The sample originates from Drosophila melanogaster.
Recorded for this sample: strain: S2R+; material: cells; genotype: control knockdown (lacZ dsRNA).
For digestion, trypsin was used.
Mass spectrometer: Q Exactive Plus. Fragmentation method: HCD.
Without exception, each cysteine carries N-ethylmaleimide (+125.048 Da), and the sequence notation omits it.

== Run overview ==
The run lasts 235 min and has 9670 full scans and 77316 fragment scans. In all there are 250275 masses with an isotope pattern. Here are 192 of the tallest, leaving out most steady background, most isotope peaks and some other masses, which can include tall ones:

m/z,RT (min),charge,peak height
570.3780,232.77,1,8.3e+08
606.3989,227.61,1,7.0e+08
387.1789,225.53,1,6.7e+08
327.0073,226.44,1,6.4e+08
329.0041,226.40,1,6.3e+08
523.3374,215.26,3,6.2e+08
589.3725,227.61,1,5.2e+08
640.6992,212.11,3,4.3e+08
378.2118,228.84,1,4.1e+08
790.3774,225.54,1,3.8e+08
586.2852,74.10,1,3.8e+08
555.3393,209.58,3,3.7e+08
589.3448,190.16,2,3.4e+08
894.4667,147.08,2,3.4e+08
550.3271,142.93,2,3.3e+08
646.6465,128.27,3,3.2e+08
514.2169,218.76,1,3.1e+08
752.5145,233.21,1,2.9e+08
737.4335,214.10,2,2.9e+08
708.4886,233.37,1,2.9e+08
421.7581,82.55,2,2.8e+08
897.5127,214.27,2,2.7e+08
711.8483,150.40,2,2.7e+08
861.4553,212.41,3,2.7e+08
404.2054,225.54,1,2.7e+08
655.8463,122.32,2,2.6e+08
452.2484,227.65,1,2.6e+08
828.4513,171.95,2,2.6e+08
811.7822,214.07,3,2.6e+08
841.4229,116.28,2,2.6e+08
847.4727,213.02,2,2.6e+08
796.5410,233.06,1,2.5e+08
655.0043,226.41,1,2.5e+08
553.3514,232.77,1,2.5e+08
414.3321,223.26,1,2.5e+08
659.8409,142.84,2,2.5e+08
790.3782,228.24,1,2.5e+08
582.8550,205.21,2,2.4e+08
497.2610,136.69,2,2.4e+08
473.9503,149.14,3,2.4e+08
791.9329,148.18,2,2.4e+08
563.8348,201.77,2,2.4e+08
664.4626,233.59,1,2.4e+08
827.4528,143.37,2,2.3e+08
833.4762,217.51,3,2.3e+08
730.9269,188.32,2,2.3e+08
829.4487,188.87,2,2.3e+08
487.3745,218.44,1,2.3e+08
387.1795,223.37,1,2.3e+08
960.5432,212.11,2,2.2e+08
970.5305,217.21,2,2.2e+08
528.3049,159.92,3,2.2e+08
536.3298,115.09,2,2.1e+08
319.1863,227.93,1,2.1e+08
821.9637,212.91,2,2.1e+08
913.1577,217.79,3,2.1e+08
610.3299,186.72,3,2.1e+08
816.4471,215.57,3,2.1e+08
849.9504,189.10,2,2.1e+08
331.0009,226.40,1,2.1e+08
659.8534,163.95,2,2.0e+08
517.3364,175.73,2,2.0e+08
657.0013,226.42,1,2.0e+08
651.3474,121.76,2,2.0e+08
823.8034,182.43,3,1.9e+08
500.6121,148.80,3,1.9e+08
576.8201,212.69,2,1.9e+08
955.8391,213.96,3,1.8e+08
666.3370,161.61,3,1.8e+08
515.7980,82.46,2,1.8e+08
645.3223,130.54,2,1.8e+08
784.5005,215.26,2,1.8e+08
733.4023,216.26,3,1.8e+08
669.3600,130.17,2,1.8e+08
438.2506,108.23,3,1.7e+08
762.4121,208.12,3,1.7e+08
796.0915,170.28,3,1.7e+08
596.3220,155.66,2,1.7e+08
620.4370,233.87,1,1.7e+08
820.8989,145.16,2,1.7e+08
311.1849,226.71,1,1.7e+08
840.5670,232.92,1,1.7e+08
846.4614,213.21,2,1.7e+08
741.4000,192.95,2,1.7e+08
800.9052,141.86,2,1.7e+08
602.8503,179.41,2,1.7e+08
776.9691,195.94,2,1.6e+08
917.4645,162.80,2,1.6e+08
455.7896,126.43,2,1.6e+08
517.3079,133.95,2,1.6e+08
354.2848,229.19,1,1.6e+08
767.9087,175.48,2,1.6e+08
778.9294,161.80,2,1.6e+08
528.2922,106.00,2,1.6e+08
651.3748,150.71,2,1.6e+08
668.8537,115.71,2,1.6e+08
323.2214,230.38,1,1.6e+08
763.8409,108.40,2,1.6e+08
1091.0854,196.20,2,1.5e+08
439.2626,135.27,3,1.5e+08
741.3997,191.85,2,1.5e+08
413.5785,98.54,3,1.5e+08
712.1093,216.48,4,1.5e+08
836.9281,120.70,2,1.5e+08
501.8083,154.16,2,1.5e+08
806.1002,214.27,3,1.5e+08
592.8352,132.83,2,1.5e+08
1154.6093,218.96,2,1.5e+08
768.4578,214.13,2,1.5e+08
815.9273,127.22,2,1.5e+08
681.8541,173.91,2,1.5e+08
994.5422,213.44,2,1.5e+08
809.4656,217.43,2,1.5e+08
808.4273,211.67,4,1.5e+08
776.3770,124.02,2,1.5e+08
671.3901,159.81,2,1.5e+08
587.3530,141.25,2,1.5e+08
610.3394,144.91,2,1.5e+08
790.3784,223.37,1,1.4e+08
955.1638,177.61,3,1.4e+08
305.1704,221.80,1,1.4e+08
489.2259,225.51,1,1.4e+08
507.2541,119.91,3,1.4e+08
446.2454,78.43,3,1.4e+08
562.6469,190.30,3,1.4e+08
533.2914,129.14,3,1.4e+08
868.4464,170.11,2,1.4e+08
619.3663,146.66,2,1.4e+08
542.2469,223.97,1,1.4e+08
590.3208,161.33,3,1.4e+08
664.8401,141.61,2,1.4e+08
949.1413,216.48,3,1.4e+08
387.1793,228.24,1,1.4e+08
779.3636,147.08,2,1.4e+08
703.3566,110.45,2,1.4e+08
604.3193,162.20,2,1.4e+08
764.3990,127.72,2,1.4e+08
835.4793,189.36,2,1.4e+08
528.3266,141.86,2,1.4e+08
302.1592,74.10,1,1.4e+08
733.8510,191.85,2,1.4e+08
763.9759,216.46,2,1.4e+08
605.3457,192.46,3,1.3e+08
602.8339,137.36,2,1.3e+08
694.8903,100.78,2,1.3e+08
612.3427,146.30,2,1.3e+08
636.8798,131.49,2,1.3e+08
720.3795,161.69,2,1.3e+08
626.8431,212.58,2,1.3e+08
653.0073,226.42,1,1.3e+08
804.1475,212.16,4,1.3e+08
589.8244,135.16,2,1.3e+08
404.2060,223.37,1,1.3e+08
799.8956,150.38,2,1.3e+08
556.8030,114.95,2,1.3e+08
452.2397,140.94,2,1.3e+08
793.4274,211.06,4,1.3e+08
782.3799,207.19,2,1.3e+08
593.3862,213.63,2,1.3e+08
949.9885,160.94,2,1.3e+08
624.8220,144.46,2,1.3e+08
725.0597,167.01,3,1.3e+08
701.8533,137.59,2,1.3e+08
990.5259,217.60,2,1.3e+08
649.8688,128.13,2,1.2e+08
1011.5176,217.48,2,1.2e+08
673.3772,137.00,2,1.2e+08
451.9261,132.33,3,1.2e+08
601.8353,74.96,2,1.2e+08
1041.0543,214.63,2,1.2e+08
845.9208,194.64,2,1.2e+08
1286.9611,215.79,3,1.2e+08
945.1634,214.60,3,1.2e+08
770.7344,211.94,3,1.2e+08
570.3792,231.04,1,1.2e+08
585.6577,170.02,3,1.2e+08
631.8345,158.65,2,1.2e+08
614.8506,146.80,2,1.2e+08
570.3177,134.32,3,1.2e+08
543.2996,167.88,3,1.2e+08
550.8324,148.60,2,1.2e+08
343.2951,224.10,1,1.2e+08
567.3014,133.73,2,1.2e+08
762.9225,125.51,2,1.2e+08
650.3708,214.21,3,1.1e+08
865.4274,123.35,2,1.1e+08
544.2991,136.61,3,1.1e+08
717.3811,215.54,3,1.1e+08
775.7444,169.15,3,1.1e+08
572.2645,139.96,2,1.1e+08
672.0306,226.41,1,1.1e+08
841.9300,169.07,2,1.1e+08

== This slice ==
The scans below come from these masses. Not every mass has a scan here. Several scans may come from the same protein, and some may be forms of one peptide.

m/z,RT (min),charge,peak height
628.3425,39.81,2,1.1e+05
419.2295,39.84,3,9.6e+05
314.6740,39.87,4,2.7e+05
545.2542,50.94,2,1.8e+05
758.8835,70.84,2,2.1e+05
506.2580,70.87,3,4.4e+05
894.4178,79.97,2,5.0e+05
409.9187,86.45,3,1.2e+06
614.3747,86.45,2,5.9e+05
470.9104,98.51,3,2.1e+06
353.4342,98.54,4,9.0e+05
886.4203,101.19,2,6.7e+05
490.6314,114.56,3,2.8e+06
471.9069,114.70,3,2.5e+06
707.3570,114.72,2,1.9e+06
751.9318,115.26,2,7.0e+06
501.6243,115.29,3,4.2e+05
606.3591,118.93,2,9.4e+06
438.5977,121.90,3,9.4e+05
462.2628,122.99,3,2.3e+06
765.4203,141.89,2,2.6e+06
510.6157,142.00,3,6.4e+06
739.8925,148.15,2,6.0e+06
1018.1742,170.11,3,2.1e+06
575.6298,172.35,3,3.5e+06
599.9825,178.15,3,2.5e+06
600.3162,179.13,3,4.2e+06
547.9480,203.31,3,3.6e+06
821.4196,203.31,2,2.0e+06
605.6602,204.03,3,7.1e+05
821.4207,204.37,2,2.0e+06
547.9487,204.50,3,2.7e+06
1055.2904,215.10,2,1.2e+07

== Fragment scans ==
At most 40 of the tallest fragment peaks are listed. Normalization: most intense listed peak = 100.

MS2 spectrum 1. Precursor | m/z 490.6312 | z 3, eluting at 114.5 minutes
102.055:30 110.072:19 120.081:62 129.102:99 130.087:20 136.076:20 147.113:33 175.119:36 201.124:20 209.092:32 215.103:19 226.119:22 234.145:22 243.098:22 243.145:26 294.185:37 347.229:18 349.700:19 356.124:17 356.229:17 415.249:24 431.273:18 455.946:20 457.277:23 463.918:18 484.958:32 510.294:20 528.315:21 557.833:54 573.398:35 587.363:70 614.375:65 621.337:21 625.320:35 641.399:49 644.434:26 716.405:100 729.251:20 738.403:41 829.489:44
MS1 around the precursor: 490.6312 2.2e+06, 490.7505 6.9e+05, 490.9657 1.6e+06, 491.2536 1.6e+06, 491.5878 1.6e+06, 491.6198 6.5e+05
Putative peptide: NKLTAIIEGVQKR
Probability: 99%
Protein: Mitogen-activated protein kinase kinase kinase 4 (Mekk1, Q8MSQ4)
Peak identities:
102.055 30 imm. E
110.072 19 ?
120.081 62 ?
129.102 99 ?
130.087 20 ?
136.076 20 ?
147.113 33 ?
175.119 36 y1
201.124 20 ?
209.092 32 ?
215.103 19 ?
226.119 22 b2-17
234.145 22 ?
243.098 22 ?
243.145 26 b2
294.185 37 y5(2+)
347.229 18 ?
349.700 19 y6-18(2+)
356.124 17 ?
356.229 17 b3
415.249 24 y7(2+)
431.273 18 y3
455.946 20 ?
457.277 23 b4
463.918 18 ?
484.958 32 parent-17(3+)
510.294 20 ?
528.315 21 b5
557.833 54 y10(2+)
573.398 35 ?
587.363 70 y5
614.375 65 y11(2+)
621.337 21 ?
625.320 35 ?
641.399 49 b6
644.434 26 ?
716.405 100 y6
729.251 20 ?
738.403 41 ?
829.489 44 y7
Apparently also in the isolation window: EGHEEM[Oxidation]VALLLSK/3 at m/z 491.25, with y1 147.113, y2 234.145, y3 347.229, y5 573.398, y6 644.434, b6 729.251

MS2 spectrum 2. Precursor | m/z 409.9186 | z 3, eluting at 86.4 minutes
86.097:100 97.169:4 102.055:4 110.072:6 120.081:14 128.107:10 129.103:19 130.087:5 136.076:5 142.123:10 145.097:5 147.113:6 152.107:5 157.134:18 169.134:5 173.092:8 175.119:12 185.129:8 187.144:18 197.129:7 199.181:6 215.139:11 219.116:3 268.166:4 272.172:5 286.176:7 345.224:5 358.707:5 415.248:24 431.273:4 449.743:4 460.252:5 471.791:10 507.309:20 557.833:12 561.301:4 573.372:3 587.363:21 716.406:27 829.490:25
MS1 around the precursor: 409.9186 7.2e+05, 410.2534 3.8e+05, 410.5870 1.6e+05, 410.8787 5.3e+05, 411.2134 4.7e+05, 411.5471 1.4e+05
Against scan 1, this peptide measures about 242.14 Da lighter. Recurring here: scan 1's y1, y3, y5, y6, y7, y7(2+) and y10(2+). Shifted by that mass: that scan's b4 to 215.139 (b2 here), b5 to 286.176 (b3 here).
Putative peptide: LTAIIEGVQKR
Probability: 99%
Protein: Mitogen-activated protein kinase kinase kinase 4 (Mekk1, Q8MSQ4)
Peak identities:
86.097 100 imm. L/I
97.169 4 ?
102.055 4 imm. E
110.072 6 ?
120.081 14 ?
128.107 10 ?
129.103 19 ?
130.087 5 ?
136.076 5 ?
142.123 10 ?
145.097 5 int TA-28
147.113 6 ?
152.107 5 ?
157.134 18 int AI-28
169.134 5 ?
173.092 8 int TA
175.119 12 y1
185.129 8 int AI
187.144 18 a2
197.129 7 b2-18
199.181 6 ?
215.139 11 b2
219.116 3 ?
268.166 4 b3-18
272.172 5 ?
286.176 7 b3
345.224 5 ?
358.707 5 y6(2+)
415.248 24 y7(2+)
431.273 4 y3
449.743 4 ?
460.252 5 ?
471.791 10 y8(2+)
507.309 20 y9(2+)
557.833 12 y10(2+)
561.301 4 ?
573.372 3 ?
587.363 21 y5
716.406 27 y6
829.490 25 y7

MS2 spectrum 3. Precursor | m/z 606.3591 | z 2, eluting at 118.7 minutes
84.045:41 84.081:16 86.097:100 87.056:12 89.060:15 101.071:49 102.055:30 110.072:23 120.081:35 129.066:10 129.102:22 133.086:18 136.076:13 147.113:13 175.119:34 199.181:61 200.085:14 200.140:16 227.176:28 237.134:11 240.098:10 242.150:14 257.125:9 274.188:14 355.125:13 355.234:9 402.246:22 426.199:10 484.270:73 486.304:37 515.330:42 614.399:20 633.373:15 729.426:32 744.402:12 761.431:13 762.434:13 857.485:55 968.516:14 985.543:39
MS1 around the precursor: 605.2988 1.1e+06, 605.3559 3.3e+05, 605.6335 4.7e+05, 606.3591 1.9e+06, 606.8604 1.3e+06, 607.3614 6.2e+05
Putative peptide: LLQQDVLQVR
Probability: 99%
Protein: Mitogen-activated protein kinase kinase kinase 4 (Mekk1, Q8MSQ4)
Peak identities:
84.045 41 imm. Q-17
84.081 16 ?
86.097 100 imm. L/I
87.056 12 ?
89.060 15 ?
101.071 49 imm. Q
102.055 30 ?
110.072 23 ?
120.081 35 ?
129.066 10 ?
129.102 22 ?
133.086 18 ?
136.076 13 ?
147.113 13 ?
175.119 34 y1
199.181 61 a2
200.085 14 ?
200.140 16 ?
227.176 28 b2
237.134 11 ?
240.098 10 ?
242.150 14 int LQ
257.125 9 int QQ
274.188 14 y2
355.125 13 ?
355.234 9 b3
402.246 22 y3
426.199 10 ?
484.270 73 y8-18(2+)
486.304 37 ?
515.330 42 y4
614.399 20 y5
633.373 15 ?
729.426 32 y6
744.402 12 ?
761.431 13 ?
762.434 13 ?
857.485 55 y7
968.516 14 y8-17
985.543 39 y8

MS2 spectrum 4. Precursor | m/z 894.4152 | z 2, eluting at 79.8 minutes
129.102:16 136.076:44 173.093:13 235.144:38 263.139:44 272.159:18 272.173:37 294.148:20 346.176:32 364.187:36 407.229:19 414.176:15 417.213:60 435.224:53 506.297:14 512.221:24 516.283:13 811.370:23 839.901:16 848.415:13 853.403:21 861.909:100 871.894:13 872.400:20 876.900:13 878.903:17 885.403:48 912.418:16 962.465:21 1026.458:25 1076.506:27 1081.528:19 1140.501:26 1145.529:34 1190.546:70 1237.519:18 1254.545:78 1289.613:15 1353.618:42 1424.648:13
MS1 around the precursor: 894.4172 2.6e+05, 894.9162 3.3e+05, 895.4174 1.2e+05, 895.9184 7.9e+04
Putative peptide: VYTAVNNNTGELM[Oxidation]AM[Oxidation]K
Probability: 99%
Protein: Mitogen-activated protein kinase kinase kinase 4 (Mekk1, Q8MSQ4)
Peak identities:
129.102 16 y1-18
136.076 44 imm. Y
173.093 13 int TA
235.144 38 a2
263.139 44 b2
272.159 18 int TAV
272.173 37 ?
294.148 20 y2
346.176 32 b3-18
364.187 36 b3
407.229 19 a4
414.176 15 ?
417.213 60 b4-18
435.224 53 b4
506.297 14 ?
512.221 24 y4
516.283 13 b5-18
811.370 23 y7
839.901 16 ?
848.415 13 y8-64
853.403 21 ?
861.909 100 ?
871.894 13 ?
872.400 20 ?
876.900 13 ?
878.903 17 ?
885.403 48 ?
912.418 16 y8
962.465 21 y9-64
1026.458 25 y9
1076.506 27 y10-64
1081.528 19 ?
1140.501 26 y10
1145.529 34 b11-18
1190.546 70 y11-64
1237.519 18 y11-17
1254.545 78 y11
1289.613 15 y12-64
1353.618 42 y12
1424.648 13 y13

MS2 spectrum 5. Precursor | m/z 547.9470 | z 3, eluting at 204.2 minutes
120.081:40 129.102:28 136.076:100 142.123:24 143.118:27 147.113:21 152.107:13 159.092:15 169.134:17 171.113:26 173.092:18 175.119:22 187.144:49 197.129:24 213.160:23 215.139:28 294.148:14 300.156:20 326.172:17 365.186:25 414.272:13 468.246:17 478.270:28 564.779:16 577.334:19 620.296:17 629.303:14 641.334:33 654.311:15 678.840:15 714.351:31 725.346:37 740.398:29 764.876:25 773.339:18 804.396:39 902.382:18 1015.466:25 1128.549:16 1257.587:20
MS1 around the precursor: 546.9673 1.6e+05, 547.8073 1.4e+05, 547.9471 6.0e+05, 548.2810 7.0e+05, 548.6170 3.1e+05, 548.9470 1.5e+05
Putative peptide: LTAVELLEHNFCK
Probability: 99%
Protein: Mitogen-activated protein kinase kinase kinase 4 (Mekk1, Q8MSQ4)
Peak identities:
120.081 40 imm. F
129.102 28 y1-18
136.076 100 ?
142.123 24 ?
143.118 27 ?
147.113 21 y1
152.107 13 ?
159.092 15 ?
169.134 17 ?
171.113 26 ?
173.092 18 ?
175.119 22 ?
187.144 49 a2
197.129 24 b2-18
213.160 23 ?
215.139 28 b2
294.148 14 ?
300.156 20 int AVE
326.172 17 ?
365.186 25 ?
414.272 13 ?
468.246 17 ?
478.270 28 ?
564.779 16 y8(2+)
577.334 19 ?
620.296 17 y9-18(2+)
629.303 14 y9(2+)
641.334 33 ?
654.311 15 ?
678.840 15 y10(2+)
714.351 31 y11(2+)
725.346 37 ?
740.398 29 ?
764.876 25 y12(2+)
773.339 18 y5
804.396 39 ?
902.382 18 y6
1015.466 25 y7
1128.549 16 y8
1257.587 20 y9

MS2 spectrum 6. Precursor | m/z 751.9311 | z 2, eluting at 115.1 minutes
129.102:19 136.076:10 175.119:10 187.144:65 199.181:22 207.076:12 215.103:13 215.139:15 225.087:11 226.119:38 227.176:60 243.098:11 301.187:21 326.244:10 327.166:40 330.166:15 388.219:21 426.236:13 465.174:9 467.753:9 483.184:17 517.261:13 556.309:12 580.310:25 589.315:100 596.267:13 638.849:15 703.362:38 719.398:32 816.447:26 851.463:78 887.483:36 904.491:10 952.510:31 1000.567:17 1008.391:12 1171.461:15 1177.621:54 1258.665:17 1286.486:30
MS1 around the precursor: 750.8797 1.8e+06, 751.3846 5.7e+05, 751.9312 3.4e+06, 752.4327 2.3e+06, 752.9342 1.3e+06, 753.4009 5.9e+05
Putative peptide: LLVPQTPPTPASPGK
Probability: 99%
Protein: Mitogen-activated protein kinase kinase kinase 4 (Mekk1, Q8MSQ4)
Peak identities:
129.102 19 y1-18
136.076 10 ?
175.119 10 ?
187.144 65 ?
199.181 22 a2
207.076 12 ?
215.103 13 ?
215.139 15 ?
225.087 11 ?
226.119 38 int PQ
227.176 60 b2
243.098 11 ?
301.187 21 y3
326.244 10 b3
327.166 40 int PQT
330.166 15 ?
388.219 21 y4
426.236 13 y9(2+)
465.174 9 ?
467.753 9 y10-18(2+)
483.184 17 ?
517.261 13 ?
556.309 12 y6
580.310 25 y12-18(2+)
589.315 100 y12(2+)
596.267 13 ?
638.849 15 y13(2+)
703.362 38 ?
719.398 32 ?
816.447 26 ?
851.463 78 y9
887.483 36 ?
904.491 10 ?
952.510 31 y10
1000.567 17 ?
1008.391 12 ?
1171.461 15 ?
1177.621 54 y12
1258.665 17 ?
1286.486 30 ?

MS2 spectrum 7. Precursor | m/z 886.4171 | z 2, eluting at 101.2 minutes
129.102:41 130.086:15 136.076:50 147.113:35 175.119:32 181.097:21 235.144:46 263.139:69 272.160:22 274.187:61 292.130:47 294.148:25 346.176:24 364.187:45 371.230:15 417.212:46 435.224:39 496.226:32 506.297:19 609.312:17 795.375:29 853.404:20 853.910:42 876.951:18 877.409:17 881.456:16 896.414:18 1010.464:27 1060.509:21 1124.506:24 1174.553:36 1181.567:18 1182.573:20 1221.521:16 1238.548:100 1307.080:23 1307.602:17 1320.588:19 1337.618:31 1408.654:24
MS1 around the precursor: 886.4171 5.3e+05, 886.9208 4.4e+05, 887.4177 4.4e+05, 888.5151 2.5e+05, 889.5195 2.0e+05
Relative to scan 4, this peptide measures about 16.00 Da lighter. Shared peaks include that scan's b2, b3, b4 and y2. Shifted by that mass: that scan's y4 to 496.226, y7 to 795.375, y8 to 896.414, y9 to 1010.464, y10 to 1124.506.
Putative peptide: VYTAVNNNTGELMAM[Oxidation]K
Probability: 75%
Not ruled out: VYTAVNNNTGELM[Oxidation]AMK (25%)
Protein: Mitogen-activated protein kinase kinase kinase 4 (Mekk1, Q8MSQ4)
Peak identities under the best match:
129.102 41 y1-18
130.086 15 y1-17
136.076 50 imm. Y
147.113 35 y1
175.119 32 ?
181.097 21 ?
235.144 46 a2
263.139 69 b2
272.160 22 int TAV
274.187 61 ?
292.130 47 ?
294.148 25 y2
346.176 24 b3-18
364.187 45 b3
371.230 15 ?
417.212 46 b4-18
435.224 39 b4
496.226 32 y4
506.297 19 ?
609.312 17 y5
795.375 29 y7
853.404 20 ?
853.910 42 ?
876.951 18 ?
877.409 17 parent-18(2+)
881.456 16 ?
896.414 18 y8
1010.464 27 y9
1060.509 21 y10-64
1124.506 24 y10
1174.553 36 y11-64
1181.567 18 ?
1182.573 20 ?
1221.521 16 y11-17
1238.548 100 y11
1307.080 23 ?
1307.602 17 ?
1320.588 19 y12-17
1337.618 31 y12
1408.654 24 y13

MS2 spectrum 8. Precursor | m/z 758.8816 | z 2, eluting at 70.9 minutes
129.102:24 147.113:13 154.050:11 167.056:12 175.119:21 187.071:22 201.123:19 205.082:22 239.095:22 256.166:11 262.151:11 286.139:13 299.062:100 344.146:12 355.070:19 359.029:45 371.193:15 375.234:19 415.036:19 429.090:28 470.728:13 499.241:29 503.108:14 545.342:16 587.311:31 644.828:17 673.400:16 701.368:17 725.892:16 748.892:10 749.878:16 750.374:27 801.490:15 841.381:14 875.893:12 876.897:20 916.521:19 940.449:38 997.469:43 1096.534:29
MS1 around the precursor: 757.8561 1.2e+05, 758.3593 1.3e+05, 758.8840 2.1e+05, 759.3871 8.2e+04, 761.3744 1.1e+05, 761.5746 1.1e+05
Putative peptide: DLDEQDKQAVLSR
Probability: 99%
Protein: Mitogen-activated protein kinase kinase kinase 4 (Mekk1, Q8MSQ4)
Peak identities:
129.102 24 ?
147.113 13 ?
154.050 11 ?
167.056 12 ?
175.119 21 y1
187.071 22 ?
201.123 19 a2
205.082 22 ?
239.095 22 ?
256.166 11 ?
262.151 11 y2
286.139 13 ?
299.062 100 ?
344.146 12 b3
355.070 19 ?
359.029 45 ?
371.193 15 ?
375.234 19 y3
415.036 19 ?
429.090 28 ?
470.728 13 ?
499.241 29 ?
503.108 14 ?
545.342 16 y5
587.311 31 y10(2+)
644.828 17 y11(2+)
673.400 16 y6
701.368 17 y12(2+)
725.892 16 ?
748.892 10 ?
749.878 16 parent-18(2+)
750.374 27 parent-17(2+)
801.490 15 y7
841.381 14 ?
875.893 12 ?
876.897 20 ?
916.521 19 y8
940.449 38 ?
997.469 43 ?
1096.534 29 ?

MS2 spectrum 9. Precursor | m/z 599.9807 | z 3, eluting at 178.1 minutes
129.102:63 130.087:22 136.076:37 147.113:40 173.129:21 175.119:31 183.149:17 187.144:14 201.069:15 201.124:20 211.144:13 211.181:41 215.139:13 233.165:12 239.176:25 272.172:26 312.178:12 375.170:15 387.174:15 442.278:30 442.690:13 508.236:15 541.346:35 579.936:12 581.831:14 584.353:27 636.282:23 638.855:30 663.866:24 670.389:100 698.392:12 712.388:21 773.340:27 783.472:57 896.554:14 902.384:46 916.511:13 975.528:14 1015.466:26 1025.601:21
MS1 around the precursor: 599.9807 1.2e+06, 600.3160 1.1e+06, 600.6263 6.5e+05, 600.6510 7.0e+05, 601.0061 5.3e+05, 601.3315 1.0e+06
Relative to scan 5, the neutral mass is about 156.10 Da heavier. Recurring here: scan 5's y1, y5, y6 and y7.
Putative peptide: RLTAVELLEHNFCK
Probability: 99%
Protein: Mitogen-activated protein kinase kinase kinase 4 (Mekk1, Q8MSQ4)
Peak identities:
129.102 63 y1-18
130.087 22 y1-17
136.076 37 ?
147.113 40 y1
173.129 21 ?
175.119 31 ?
183.149 17 ?
187.144 14 int LT-28
201.069 15 ?
201.124 20 ?
211.144 13 ?
211.181 41 ?
215.139 13 int LT
233.165 12 ?
239.176 25 ?
272.172 26 ?
312.178 12 ?
375.170 15 y2
387.174 15 y5(2+)
442.278 30 b4
442.690 13 y6-18(2+)
508.236 15 y7(2+)
541.346 35 b5
579.936 12 ?
581.831 14 b10(2+)
584.353 27 ?
636.282 23 y4
638.855 30 b11(2+)
663.866 24 ?
670.389 100 b6
698.392 12 ?
712.388 21 b12(2+)
773.340 27 y5
783.472 57 b7
896.554 14 b8
902.384 46 y6
916.511 13 ?
975.528 14 ?
1015.466 26 y7
1025.601 21 b9

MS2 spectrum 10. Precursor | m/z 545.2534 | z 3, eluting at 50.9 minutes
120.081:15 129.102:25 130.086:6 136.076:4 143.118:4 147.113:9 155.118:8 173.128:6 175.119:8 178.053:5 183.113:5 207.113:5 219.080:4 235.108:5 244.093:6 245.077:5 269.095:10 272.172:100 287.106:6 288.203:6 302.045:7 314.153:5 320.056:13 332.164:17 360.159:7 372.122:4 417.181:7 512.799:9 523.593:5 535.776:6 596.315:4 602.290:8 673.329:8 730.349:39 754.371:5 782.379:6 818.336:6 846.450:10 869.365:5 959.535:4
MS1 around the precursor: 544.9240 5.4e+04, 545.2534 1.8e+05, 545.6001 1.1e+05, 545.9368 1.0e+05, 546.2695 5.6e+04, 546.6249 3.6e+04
Putative peptide: none found

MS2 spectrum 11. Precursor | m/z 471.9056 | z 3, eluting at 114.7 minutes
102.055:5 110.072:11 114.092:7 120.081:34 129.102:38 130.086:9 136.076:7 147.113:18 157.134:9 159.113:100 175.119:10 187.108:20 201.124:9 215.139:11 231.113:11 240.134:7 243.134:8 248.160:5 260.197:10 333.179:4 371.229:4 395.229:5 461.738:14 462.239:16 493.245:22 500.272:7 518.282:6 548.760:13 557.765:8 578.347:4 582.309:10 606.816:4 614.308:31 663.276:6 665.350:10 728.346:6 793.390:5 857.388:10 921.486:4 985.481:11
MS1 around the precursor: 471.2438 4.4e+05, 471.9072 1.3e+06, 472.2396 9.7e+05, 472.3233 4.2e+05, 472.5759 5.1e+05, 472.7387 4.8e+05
Putative peptide: SVLEKEWM[Oxidation]FTK
Probability: 99%
Protein: Mitogen-activated protein kinase kinase kinase 4 (Mekk1, Q8MSQ4)
Peak identities:
102.055 5 imm. E
110.072 11 ?
114.092 7 ?
120.081 34 imm. F
129.102 38 y1-18
130.086 9 y1-17
136.076 7 ?
147.113 18 y1
157.134 9 ?
159.113 100 a2
175.119 10 ?
187.108 20 b2
201.124 9 ?
215.139 11 int LE-28
231.113 11 ?
240.134 7 ?
243.134 8 int LE
248.160 5 y2
260.197 10 ?
333.179 4 ?
371.229 4 int LEK
395.229 5 y3
461.738 14 ?
462.239 16 ?
493.245 22 y7(2+)
500.272 7 int LEKE
518.282 6 ?
548.760 13 y8-18(2+)
557.765 8 y8(2+)
578.347 4 ?
582.309 10 y9-64(2+)
606.816 4 ?
614.308 31 y9(2+)
663.276 6 ?
665.350 10 ?
728.346 6 y5
793.390 5 y6-64
857.388 10 y6
921.486 4 y7-64
985.481 11 y7

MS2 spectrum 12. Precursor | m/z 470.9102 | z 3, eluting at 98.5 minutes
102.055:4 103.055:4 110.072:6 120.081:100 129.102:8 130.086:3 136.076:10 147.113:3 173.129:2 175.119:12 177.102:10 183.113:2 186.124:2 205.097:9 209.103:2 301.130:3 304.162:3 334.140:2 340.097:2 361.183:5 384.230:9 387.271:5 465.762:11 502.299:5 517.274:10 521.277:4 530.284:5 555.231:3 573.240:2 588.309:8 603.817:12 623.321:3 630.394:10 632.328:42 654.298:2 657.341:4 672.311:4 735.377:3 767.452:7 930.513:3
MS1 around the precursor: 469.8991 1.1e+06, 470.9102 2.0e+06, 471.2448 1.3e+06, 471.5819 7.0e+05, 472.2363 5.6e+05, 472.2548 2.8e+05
Putative peptide: FGFEYHKDVIR
Probability: 99%
Protein: Mitogen-activated protein kinase kinase kinase 4 (Mekk1, Q8MSQ4)
Peak identities:
102.055 4 imm. E
103.055 4 ?
110.072 6 imm. H
120.081 100 imm. F
129.102 8 ?
130.086 3 ?
136.076 10 imm. Y
147.113 3 ?
173.129 2 ?
175.119 12 y1
177.102 10 a2
183.113 2 ?
186.124 2 ?
205.097 9 b2
209.103 2 ?
301.130 3 int YH
304.162 3 ?
334.140 2 int GFE
340.097 2 ?
361.183 5 ?
384.230 9 y6(2+)
387.271 5 y3
465.762 11 y7(2+)
502.299 5 y4
517.274 10 ?
521.277 4 y8-18(2+)
530.284 5 y8(2+)
555.231 3 ?
573.240 2 ?
588.309 8 ?
603.817 12 y9(2+)
623.321 3 y10-18(2+)
630.394 10 y5
632.328 42 y10(2+)
654.298 2 ?
657.341 4 ?
672.311 4 ?
735.377 3 ?
767.452 7 y6
930.513 3 y7

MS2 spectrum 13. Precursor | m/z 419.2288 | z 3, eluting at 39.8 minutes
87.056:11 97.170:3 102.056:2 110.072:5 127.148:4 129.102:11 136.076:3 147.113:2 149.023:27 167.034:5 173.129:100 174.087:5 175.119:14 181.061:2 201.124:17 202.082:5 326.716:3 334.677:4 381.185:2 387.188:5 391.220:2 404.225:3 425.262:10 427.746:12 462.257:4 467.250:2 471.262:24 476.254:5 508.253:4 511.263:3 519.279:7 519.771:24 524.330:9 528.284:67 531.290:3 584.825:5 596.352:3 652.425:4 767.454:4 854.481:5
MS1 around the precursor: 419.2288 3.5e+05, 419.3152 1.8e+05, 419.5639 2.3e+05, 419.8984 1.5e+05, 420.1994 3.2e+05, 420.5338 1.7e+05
Putative peptide: SLNSSDKVHIR
Probability: 99%
Protein: Mitogen-activated protein kinase kinase kinase 4 (Mekk1, Q8MSQ4)
Peak identities:
87.056 11 imm. N
97.170 3 ?
102.056 2 ?
110.072 5 imm. H
127.148 4 ?
129.102 11 ?
136.076 3 ?
147.113 2 ?
149.023 27 ?
167.034 5 ?
173.129 100 a2
174.087 5 int NS-28
175.119 14 y1
181.061 2 ?
201.124 17 b2
202.082 5 int NS
326.716 3 y5(2+)
334.677 4 ?
381.185 2 ?
387.188 5 ?
391.220 2 ?
404.225 3 ?
425.262 10 y3
427.746 12 y7(2+)
462.257 4 y8-18(2+)
467.250 2 ?
471.262 24 y8(2+)
476.254 5 ?
508.253 4 ?
511.263 3 ?
519.279 7 y9-18(2+)
519.771 24 y9-17(2+)
524.330 9 y4
528.284 67 y9(2+)
531.290 3 ?
584.825 5 y10(2+)
596.352 3 ?
652.425 4 y5
767.454 4 y6
854.481 5 y7

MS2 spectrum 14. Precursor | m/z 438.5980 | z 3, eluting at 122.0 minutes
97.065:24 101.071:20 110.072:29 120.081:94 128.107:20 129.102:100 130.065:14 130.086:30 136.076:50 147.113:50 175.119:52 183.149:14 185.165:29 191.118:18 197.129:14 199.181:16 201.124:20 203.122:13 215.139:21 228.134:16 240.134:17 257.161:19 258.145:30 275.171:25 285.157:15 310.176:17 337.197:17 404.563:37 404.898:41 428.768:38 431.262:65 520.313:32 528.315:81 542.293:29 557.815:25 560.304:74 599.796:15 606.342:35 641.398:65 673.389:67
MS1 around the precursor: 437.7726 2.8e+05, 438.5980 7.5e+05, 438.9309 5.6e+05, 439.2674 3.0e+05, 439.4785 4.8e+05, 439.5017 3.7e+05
Compared with scan 1, the neutral mass is about 156.10 Da lighter. The peaks in common include scan 1's b5 and b6. Shifted by that mass, divided by the ion's charge: scan 1's y3 to 275.171 (y2 here), y5 to 431.262 (y4 here), y6 to 560.304 (y5 here), y7 to 673.389 (y6 here), y7(2+) to 337.197 (y6(2+) here).
Putative peptide: NKLTAIIEGVQK
Probability: 98%
Protein: Mitogen-activated protein kinase kinase kinase 4 (Mekk1, Q8MSQ4)
Peak identities:
97.065 24 ?
101.071 20 imm. Q
110.072 29 ?
120.081 94 ?
128.107 20 ?
129.102 100 y1-18
130.065 14 ?
130.086 30 y1-17
136.076 50 ?
147.113 50 y1
175.119 52 ?
183.149 14 ?
185.165 29 ?
191.118 18 ?
197.129 14 int LT-18
199.181 16 ?
201.124 20 ?
203.122 13 ?
215.139 21 int LT
228.134 16 int VQ
240.134 17 ?
257.161 19 y2-18
258.145 30 y2-17
275.171 25 y2
285.157 15 int GVQ
310.176 17 ?
337.197 17 y6(2+)
404.563 37 ?
404.898 41 ?
428.768 38 ?
431.262 65 y4
520.313 32 b10(2+)
528.315 81 b5
542.293 29 y5-18
557.815 25 ?
560.304 74 y5
599.796 15 ?
606.342 35 ?
641.398 65 b6
673.389 67 y6

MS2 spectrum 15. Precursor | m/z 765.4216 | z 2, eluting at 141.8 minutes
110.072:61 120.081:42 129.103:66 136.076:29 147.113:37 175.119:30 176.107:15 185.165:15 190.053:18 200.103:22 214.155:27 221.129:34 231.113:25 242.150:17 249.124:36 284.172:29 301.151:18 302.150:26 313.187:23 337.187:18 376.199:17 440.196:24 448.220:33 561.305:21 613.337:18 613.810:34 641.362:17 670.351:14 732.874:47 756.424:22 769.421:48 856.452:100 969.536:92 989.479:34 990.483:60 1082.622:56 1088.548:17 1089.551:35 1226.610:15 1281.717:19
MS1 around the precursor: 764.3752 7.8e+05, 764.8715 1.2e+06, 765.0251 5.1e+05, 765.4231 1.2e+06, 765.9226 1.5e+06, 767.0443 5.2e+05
Putative peptide: FTAQLLSGVSELHK
Probability: 99%
Protein: Mitogen-activated protein kinase kinase kinase 4 (Mekk1, Q8MSQ4)
Peak identities:
110.072 61 imm. H
120.081 42 imm. F
129.103 66 y1-18
136.076 29 ?
147.113 37 y1
175.119 30 ?
176.107 15 ?
185.165 15 ?
190.053 18 ?
200.103 22 int AQ
214.155 27 int QL-28
221.129 34 a2
231.113 25 b2-18
242.150 17 int QL
249.124 36 b2
284.172 29 y2
301.151 18 int TAQ
302.150 26 b3-18
313.187 23 int AQL
337.187 18 ?
376.199 17 ?
440.196 24 ?
448.220 33 b4
561.305 21 b5
613.337 18 y5
613.810 34 ?
641.362 17 y12(2+)
670.351 14 ?
732.874 47 ?
756.424 22 ?
769.421 48 y7
856.452 100 y8
969.536 92 y9
989.479 34 ?
990.483 60 ?
1082.622 56 y10
1088.548 17 ?
1089.551 35 ?
1226.610 15 ?
1281.717 19 y12

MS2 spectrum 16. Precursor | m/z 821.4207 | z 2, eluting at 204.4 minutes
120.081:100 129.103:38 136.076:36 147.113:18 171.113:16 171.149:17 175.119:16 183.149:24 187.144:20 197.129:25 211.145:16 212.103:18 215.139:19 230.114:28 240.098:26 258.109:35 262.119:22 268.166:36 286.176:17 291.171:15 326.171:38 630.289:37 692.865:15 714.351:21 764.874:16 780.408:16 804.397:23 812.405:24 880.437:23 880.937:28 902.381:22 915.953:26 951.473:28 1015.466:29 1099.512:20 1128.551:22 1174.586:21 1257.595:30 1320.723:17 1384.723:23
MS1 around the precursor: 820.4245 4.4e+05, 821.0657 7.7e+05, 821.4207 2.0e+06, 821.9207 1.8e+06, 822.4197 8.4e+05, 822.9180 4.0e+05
Same neutral mass as scan 5, at another charge and at about the same time. The peaks in common include that scan's b2, y1, y6, y7, y8, y9, y11(2+) and y12(2+).
Putative peptide: LTAVELLEHNFCK
Probability: 99%
Protein: Mitogen-activated protein kinase kinase kinase 4 (Mekk1, Q8MSQ4)
Peak identities:
120.081 100 imm. F
129.103 38 y1-18
136.076 36 ?
147.113 18 y1
171.113 16 ?
171.149 17 ?
175.119 16 ?
183.149 24 ?
187.144 20 a2
197.129 25 b2-18
211.145 16 ?
212.103 18 ?
215.139 19 b2
230.114 28 ?
240.098 26 ?
258.109 35 ?
262.119 22 ?
268.166 36 b3-18
286.176 17 b3
291.171 15 ?
326.171 38 ?
630.289 37 ?
692.865 15 ?
714.351 21 y11(2+)
764.874 16 y12(2+)
780.408 16 ?
804.397 23 ?
812.405 24 ?
880.437 23 ?
880.937 28 ?
902.381 22 y6
915.953 26 ?
951.473 28 ?
1015.466 29 y7
1099.512 20 ?
1128.551 22 y8
1174.586 21 ?
1257.595 30 y9
1320.723 17 ?
1384.723 23 ?

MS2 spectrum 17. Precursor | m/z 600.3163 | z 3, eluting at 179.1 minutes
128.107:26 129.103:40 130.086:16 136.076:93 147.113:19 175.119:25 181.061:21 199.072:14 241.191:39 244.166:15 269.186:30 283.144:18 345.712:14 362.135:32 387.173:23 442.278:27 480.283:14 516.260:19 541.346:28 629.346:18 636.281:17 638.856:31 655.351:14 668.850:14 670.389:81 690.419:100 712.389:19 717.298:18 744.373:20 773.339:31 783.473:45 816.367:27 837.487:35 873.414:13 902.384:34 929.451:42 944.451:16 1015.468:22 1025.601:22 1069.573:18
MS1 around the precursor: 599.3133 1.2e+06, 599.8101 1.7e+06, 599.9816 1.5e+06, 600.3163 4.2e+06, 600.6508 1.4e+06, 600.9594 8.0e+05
Putative peptide: RLTAVELLEHNFCK as its M+1 isotope
Probability: 99%
Protein: Mitogen-activated protein kinase kinase kinase 4 (Mekk1, Q8MSQ4)
Peak identities:
128.107 26 ?
129.103 40 y1-18
130.086 16 y1-17
136.076 93 ?
147.113 19 y1
175.119 25 ?
181.061 21 ?
199.072 14 ?
241.191 39 ?
244.166 15 ?
269.186 30 ?
283.144 18 ?
345.712 14 ?
362.135 32 ?
387.173 23 y5(2+)
442.278 27 b4
480.283 14 ?
516.260 19 ?
541.346 28 b5
629.346 18 ?
636.281 17 y4
638.856 31 b11(2+)
655.351 14 ?
668.850 14 ?
670.389 81 b6
690.419 100 ?
712.389 19 b12(2+)
717.298 18 ?
744.373 20 ?
773.339 31 y5
783.473 45 b7
816.367 27 ?
837.487 35 ?
873.414 13 ?
902.384 34 y6
929.451 42 ?
944.451 16 ?
1015.468 22 y7
1025.601 22 b9
1069.573 18 ?

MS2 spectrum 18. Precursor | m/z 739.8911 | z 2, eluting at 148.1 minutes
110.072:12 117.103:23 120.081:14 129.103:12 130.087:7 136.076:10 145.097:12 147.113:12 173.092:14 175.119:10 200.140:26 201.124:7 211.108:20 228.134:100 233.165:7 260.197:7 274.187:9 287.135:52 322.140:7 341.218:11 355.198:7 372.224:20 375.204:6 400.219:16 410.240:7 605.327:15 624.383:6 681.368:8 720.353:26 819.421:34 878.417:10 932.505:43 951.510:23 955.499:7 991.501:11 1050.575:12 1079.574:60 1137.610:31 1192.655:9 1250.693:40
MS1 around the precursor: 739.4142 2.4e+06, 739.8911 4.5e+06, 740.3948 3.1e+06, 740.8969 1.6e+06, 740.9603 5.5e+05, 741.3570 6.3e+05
Putative peptide: TANIFLVDGSNSLK
Probability: 90%
Protein: Mitogen-activated protein kinase kinase kinase 4 (Mekk1, Q8MSQ4)
Peak identities:
110.072 12 ?
117.103 23 ?
120.081 14 imm. F
129.103 12 y1-18
130.087 7 y1-17
136.076 10 ?
145.097 12 a2
147.113 12 y1
173.092 14 b2
175.119 10 ?
200.140 26 ?
201.124 7 int SL
211.108 20 ?
228.134 100 ?
233.165 7 ?
260.197 7 y2
274.187 9 ?
287.135 52 b3
322.140 7 ?
341.218 11 ?
355.198 7 ?
372.224 20 a4
375.204 6 int NIF
400.219 16 b4
410.240 7 ?
605.327 15 y6
624.383 6 ?
681.368 8 ?
720.353 26 y7
819.421 34 y8
878.417 10 ?
932.505 43 y9
951.510 23 ?
955.499 7 ?
991.501 11 ?
1050.575 12 ?
1079.574 60 y10
1137.610 31 ?
1192.655 9 y11
1250.693 40 ?
Apparently also in the isolation window: VQLSVCVNHIIK/2 at m/z 739.41, with b2 228.134, b3 341.218, y5 624.383, y7 951.510, y8 1050.575, y9 1137.610, y10 1250.693

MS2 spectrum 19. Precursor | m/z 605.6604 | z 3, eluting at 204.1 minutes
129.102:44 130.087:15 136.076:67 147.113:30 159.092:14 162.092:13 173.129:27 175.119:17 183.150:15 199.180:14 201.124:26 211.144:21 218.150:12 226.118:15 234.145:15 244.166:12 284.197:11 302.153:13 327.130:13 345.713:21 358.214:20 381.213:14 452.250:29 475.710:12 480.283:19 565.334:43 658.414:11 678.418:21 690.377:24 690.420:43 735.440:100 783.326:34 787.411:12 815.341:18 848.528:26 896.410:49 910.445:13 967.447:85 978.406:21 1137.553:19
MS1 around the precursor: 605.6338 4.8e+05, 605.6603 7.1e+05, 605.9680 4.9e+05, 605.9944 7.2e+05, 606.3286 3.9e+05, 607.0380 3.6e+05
Putative peptide: DSGAHTVDLALGIIAYAK
Probability: 99%
Protein: Mitogen-activated protein kinase kinase kinase 4 (Mekk1, Q8MSQ4)
Peak identities:
129.102 44 y1-18
130.087 15 y1-17
136.076 67 imm. Y
147.113 30 y1
159.092 14 ?
162.092 13 ?
173.129 27 ?
175.119 17 ?
183.150 15 ?
199.180 14 ?
201.124 26 y2-17
211.144 21 ?
218.150 12 y2
226.118 15 ?
234.145 15 ?
244.166 12 ?
284.197 11 int LGI
302.153 13 ?
327.130 13 ?
345.713 21 ?
358.214 20 ?
381.213 14 y3
452.250 29 y4
475.710 12 ?
480.283 19 ?
565.334 43 y5
658.414 11 ?
678.418 21 y6
690.377 24 ?
690.420 43 ?
735.440 100 y7
783.326 34 b8
787.411 12 ?
815.341 18 ?
848.528 26 y8
896.410 49 b9
910.445 13 ?
967.447 85 b10
978.406 21 ?
1137.553 19 b12

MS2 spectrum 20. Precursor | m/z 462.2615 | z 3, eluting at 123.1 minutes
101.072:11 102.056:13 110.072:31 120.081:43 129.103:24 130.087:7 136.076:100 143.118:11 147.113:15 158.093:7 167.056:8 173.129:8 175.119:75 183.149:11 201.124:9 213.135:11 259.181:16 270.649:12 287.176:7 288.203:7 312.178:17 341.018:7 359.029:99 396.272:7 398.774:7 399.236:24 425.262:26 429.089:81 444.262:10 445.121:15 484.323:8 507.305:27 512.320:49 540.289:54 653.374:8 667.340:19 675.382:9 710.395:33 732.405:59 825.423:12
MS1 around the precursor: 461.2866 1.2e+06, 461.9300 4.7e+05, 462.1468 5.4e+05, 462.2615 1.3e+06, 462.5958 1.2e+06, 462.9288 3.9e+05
Putative peptide: RLELYGIDLHR
Probability: 99%
Protein: Tyrosine-protein phosphatase (Ptpmeg, Q9W0R3)
Peak identities:
101.072 11 ?
102.056 13 imm. E
110.072 31 imm. H
120.081 43 ?
129.103 24 ?
130.087 7 ?
136.076 100 imm. Y
143.118 11 ?
147.113 15 ?
158.093 7 y1-17
167.056 8 ?
173.129 8 ?
175.119 75 y1
183.149 11 ?
201.124 9 ?
213.135 11 y3(2+)
259.181 16 ?
270.649 12 y4(2+)
287.176 7 ?
288.203 7 ?
312.178 17 y2
341.018 7 ?
359.029 99 ?
396.272 7 ?
398.774 7 ?
399.236 24 b3
425.262 26 y3
429.089 81 ?
444.262 10 ?
445.121 15 ?
484.323 8 a4
507.305 27 ?
512.320 49 b4
540.289 54 y4
653.374 8 y5
667.340 19 ?
675.382 9 b5
710.395 33 y6
732.405 59 b6
825.423 12 ?

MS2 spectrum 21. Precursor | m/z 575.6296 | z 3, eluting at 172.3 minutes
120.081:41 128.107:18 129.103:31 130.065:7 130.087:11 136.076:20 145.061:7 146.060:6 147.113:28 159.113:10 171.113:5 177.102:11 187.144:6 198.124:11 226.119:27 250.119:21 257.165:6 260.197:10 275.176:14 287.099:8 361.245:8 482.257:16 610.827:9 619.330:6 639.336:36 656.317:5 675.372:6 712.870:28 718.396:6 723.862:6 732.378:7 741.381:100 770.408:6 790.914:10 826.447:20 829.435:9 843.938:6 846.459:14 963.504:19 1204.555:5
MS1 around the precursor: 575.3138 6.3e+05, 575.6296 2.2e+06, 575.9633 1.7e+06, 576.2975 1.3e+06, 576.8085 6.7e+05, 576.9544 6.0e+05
Putative peptide: KDGRPIDPTQHM[Oxidation]SVK
Probability: 55%
Protein: RT02363p (CG42256-RI, C4IXW7), if the peptide is right
Peak identities:
120.081 41 ?
128.107 18 ?
129.103 31 y1-18
130.065 7 ?
130.087 11 y1-17
136.076 20 ?
145.061 7 ?
146.060 6 ?
147.113 28 y1
159.113 10 ?
171.113 5 ?
177.102 11 ?
187.144 6 ?
198.124 11 ?
226.119 27 b2-18
250.119 21 ?
257.165 6 ?
260.197 10 ?
275.176 14 ?
287.099 8 ?
361.245 8 ?
482.257 16 b9-17(2+)
610.827 9 ?
619.330 6 ?
639.336 36 ?
656.317 5 ?
675.372 6 ?
712.870 28 y12(2+)
718.396 6 ?
723.862 6 ?
732.378 7 y13-18(2+)
741.381 100 y13(2+)
770.408 6 ?
790.914 10 ?
826.447 20 ?
829.435 9 ?
843.938 6 ?
846.459 14 ?
963.504 19 b9-17
1204.555 5 ?

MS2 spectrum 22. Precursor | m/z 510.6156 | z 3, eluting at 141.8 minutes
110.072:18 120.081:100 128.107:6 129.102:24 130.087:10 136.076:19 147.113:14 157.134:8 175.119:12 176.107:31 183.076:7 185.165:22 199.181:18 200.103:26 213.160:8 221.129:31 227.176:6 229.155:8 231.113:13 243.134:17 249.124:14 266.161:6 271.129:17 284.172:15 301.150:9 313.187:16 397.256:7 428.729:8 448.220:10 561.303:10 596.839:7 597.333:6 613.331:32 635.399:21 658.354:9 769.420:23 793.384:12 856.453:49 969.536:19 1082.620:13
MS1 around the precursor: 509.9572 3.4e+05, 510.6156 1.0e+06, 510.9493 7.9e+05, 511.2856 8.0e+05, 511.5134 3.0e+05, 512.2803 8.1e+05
The same neutral mass as scan 15, at another charge and at about the same time. Recurring here: scan 15's b5, y1, y2, y5, y7, y8, y9 and y10.
Putative peptide: FTAQLLSGVSELHK
Probability: 99%
Protein: Mitogen-activated protein kinase kinase kinase 4 (Mekk1, Q8MSQ4)
Peak identities:
110.072 18 imm. H
120.081 100 imm. F
128.107 6 ?
129.102 24 y1-18
130.087 10 y1-17
136.076 19 ?
147.113 14 y1
157.134 8 ?
175.119 12 ?
176.107 31 ?
183.076 7 ?
185.165 22 ?
199.181 18 int LL-28
200.103 26 int AQ
213.160 8 ?
221.129 31 a2
227.176 6 int LL
229.155 8 ?
231.113 13 b2-18
243.134 17 int EL
249.124 14 b2
266.161 6 y2-18
271.129 17 ?
284.172 15 y2
301.150 9 int TAQ
313.187 16 int AQL
397.256 7 y3
428.729 8 y8(2+)
448.220 10 b4
561.303 10 b5
596.839 7 y11-18(2+)
597.333 6 y11-17(2+)
613.331 32 y5
635.399 21 ?
658.354 9 ?
769.420 23 y7
793.384 12 ?
856.453 49 y8
969.536 19 y9
1082.620 13 y10

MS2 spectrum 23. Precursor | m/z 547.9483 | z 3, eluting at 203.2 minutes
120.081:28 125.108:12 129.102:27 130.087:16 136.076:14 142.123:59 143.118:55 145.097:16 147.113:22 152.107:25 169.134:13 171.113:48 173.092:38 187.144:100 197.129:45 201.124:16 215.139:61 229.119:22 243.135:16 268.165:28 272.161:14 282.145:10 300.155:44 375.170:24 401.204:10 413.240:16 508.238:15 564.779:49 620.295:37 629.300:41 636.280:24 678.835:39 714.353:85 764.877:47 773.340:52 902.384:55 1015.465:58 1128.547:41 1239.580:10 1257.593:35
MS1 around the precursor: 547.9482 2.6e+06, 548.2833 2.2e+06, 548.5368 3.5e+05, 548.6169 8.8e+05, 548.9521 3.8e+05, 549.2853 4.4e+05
The same neutral mass as scan 16, at another charge. The peaks in common include scan 16's b2, y1, y6, y7, y8, y9, y11(2+) and y12(2+).
Putative peptide: LTAVELLEHNFCK
Probability: 99%
Protein: Mitogen-activated protein kinase kinase kinase 4 (Mekk1, Q8MSQ4)
Peak identities:
120.081 28 imm. F
125.108 12 ?
129.102 27 y1-18
130.087 16 y1-17
136.076 14 ?
142.123 59 ?
143.118 55 int AV-28
145.097 16 int TA-28
147.113 22 y1
152.107 25 ?
169.134 13 ?
171.113 48 int AV
173.092 38 int TA
187.144 100 a2
197.129 45 b2-18
201.124 16 int VE-28
215.139 61 b2
229.119 22 int VE
243.135 16 int EL
268.165 28 b3-18
272.161 14 int TAV
282.145 10 int AVE-18
300.155 44 int AVE
375.170 24 y2
401.204 10 int TAVE
413.240 16 int AVEL
508.238 15 y7(2+)
564.779 49 y8(2+)
620.295 37 y9-18(2+)
629.300 41 y9(2+)
636.280 24 y4
678.835 39 y10(2+)
714.353 85 y11(2+)
764.877 47 y12(2+)
773.340 52 y5
902.384 55 y6
1015.465 58 y7
1128.547 41 y8
1239.580 10 y9-18
1257.593 35 y9

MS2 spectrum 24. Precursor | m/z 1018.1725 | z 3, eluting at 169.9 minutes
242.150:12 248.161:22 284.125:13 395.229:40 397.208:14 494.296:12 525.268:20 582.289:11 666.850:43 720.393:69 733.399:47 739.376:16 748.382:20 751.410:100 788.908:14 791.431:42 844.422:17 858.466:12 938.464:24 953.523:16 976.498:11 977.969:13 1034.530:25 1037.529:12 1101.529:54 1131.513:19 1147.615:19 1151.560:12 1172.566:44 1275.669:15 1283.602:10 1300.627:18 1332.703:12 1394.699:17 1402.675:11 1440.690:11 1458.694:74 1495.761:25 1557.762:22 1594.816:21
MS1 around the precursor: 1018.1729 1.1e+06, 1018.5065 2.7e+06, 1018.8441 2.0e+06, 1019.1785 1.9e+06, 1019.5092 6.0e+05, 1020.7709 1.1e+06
Putative peptide: IQAHTTVPGELQGYVGTQAYM[Oxidation]APEVFTK
Probability: 99%
Protein: Mitogen-activated protein kinase kinase kinase 4 (Mekk1, Q8MSQ4)
Peak identities:
242.150 12 b2
248.161 22 y2
284.125 13 int PGE
395.229 40 y3
397.208 14 int PGEL
494.296 12 y4
525.268 20 int PGELQ
582.289 11 int PGELQG
666.850 43 b13(2+)
720.393 69 y6
733.399 47 b7-18
739.376 16 b14-18(2+)
748.382 20 b14(2+)
751.410 100 b7
788.908 14 b15-18(2+)
791.431 42 y7
844.422 17 ?
858.466 12 ?
938.464 24 y8
953.523 16 ?
976.498 11 b19(2+)
977.969 13 ?
1034.530 25 b10
1037.529 12 y9-64
1101.529 54 y9
1131.513 19 ?
1147.615 19 b11
1151.560 12 y21(2+)
1172.566 44 y10
1275.669 15 b12
1283.602 10 y11-17
1300.627 18 y11
1332.703 12 b13
1394.699 17 y13-64
1402.675 11 ?
1440.690 11 y13-18
1458.694 74 y13
1495.761 25 b14
1557.762 22 y14
1594.816 21 b15

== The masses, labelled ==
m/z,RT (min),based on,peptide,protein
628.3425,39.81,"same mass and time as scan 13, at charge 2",SLNSSDKVHIR,Mekk1
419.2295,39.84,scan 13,SLNSSDKVHIR,Mekk1
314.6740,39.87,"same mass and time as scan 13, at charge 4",SLNSSDKVHIR,Mekk1
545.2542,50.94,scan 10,unassigned,-
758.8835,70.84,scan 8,DLDEQDKQAVLSR,Mekk1
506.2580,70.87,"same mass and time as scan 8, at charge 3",DLDEQDKQAVLSR,Mekk1
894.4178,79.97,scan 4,VYTAVNNNTGELM[Oxidation]AM[Oxidation]K,Mekk1
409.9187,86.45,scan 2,LTAIIEGVQKR,Mekk1
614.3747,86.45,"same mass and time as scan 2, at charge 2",LTAIIEGVQKR,Mekk1
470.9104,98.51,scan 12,FGFEYHKDVIR,Mekk1
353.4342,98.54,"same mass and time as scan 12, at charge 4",FGFEYHKDVIR,Mekk1
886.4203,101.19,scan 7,VYTAVNNNTGELMAM[Oxidation]K (site uncertain),Mekk1
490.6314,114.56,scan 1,NKLTAIIEGVQKR,Mekk1
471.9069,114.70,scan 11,SVLEKEWM[Oxidation]FTK,Mekk1
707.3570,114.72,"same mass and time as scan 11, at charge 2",SVLEKEWM[Oxidation]FTK,Mekk1
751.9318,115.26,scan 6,LLVPQTPPTPASPGK,Mekk1
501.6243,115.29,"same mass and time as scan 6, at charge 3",LLVPQTPPTPASPGK,Mekk1
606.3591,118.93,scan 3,LLQQDVLQVR,Mekk1
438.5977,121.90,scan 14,NKLTAIIEGVQK,Mekk1
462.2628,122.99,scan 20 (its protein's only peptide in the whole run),RLELYGIDLHR,Ptpmeg (rests on one peptide)
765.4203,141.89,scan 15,FTAQLLSGVSELHK,Mekk1
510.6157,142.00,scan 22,FTAQLLSGVSELHK,Mekk1
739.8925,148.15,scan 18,TANIFLVDGSNSLK,Mekk1
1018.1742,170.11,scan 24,IQAHTTVPGELQGYVGTQAYM[Oxidation]APEVFTK,Mekk1
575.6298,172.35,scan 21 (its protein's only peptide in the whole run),KDGRPIDPTQHM[Oxidation]SVK (uncertain),"RT02363p (C4IXW7), if the peptide is right (rests on one peptide)"
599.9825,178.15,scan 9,RLTAVELLEHNFCK,Mekk1
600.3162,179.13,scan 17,RLTAVELLEHNFCK as its M+1 isotope,Mekk1
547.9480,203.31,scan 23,LTAVELLEHNFCK,Mekk1
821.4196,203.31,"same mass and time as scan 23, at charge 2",LTAVELLEHNFCK,Mekk1
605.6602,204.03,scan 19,DSGAHTVDLALGIIAYAK,Mekk1
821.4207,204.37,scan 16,LTAVELLEHNFCK,Mekk1
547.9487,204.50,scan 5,LTAVELLEHNFCK,Mekk1
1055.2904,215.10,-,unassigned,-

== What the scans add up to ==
- Scans 1, 2, 3, 4, 5, 6, 7, 8, 9, 11, 12, 13, 14, 15, 16, 17, 18, 19, 22, 23 and 24: 16 peptides of Mitogen-activated protein kinase kinase kinase 4 (Mekk1, Q8MSQ4). These scans cover residues 828-838, 961-983, 991-1003, 1014-1024, 1035-1052, 1209-1223, 1264-1274, 1296-1311, 1384-1397, 1407-1420, 1430-1457 and 1530-1543 of its 1571 residues.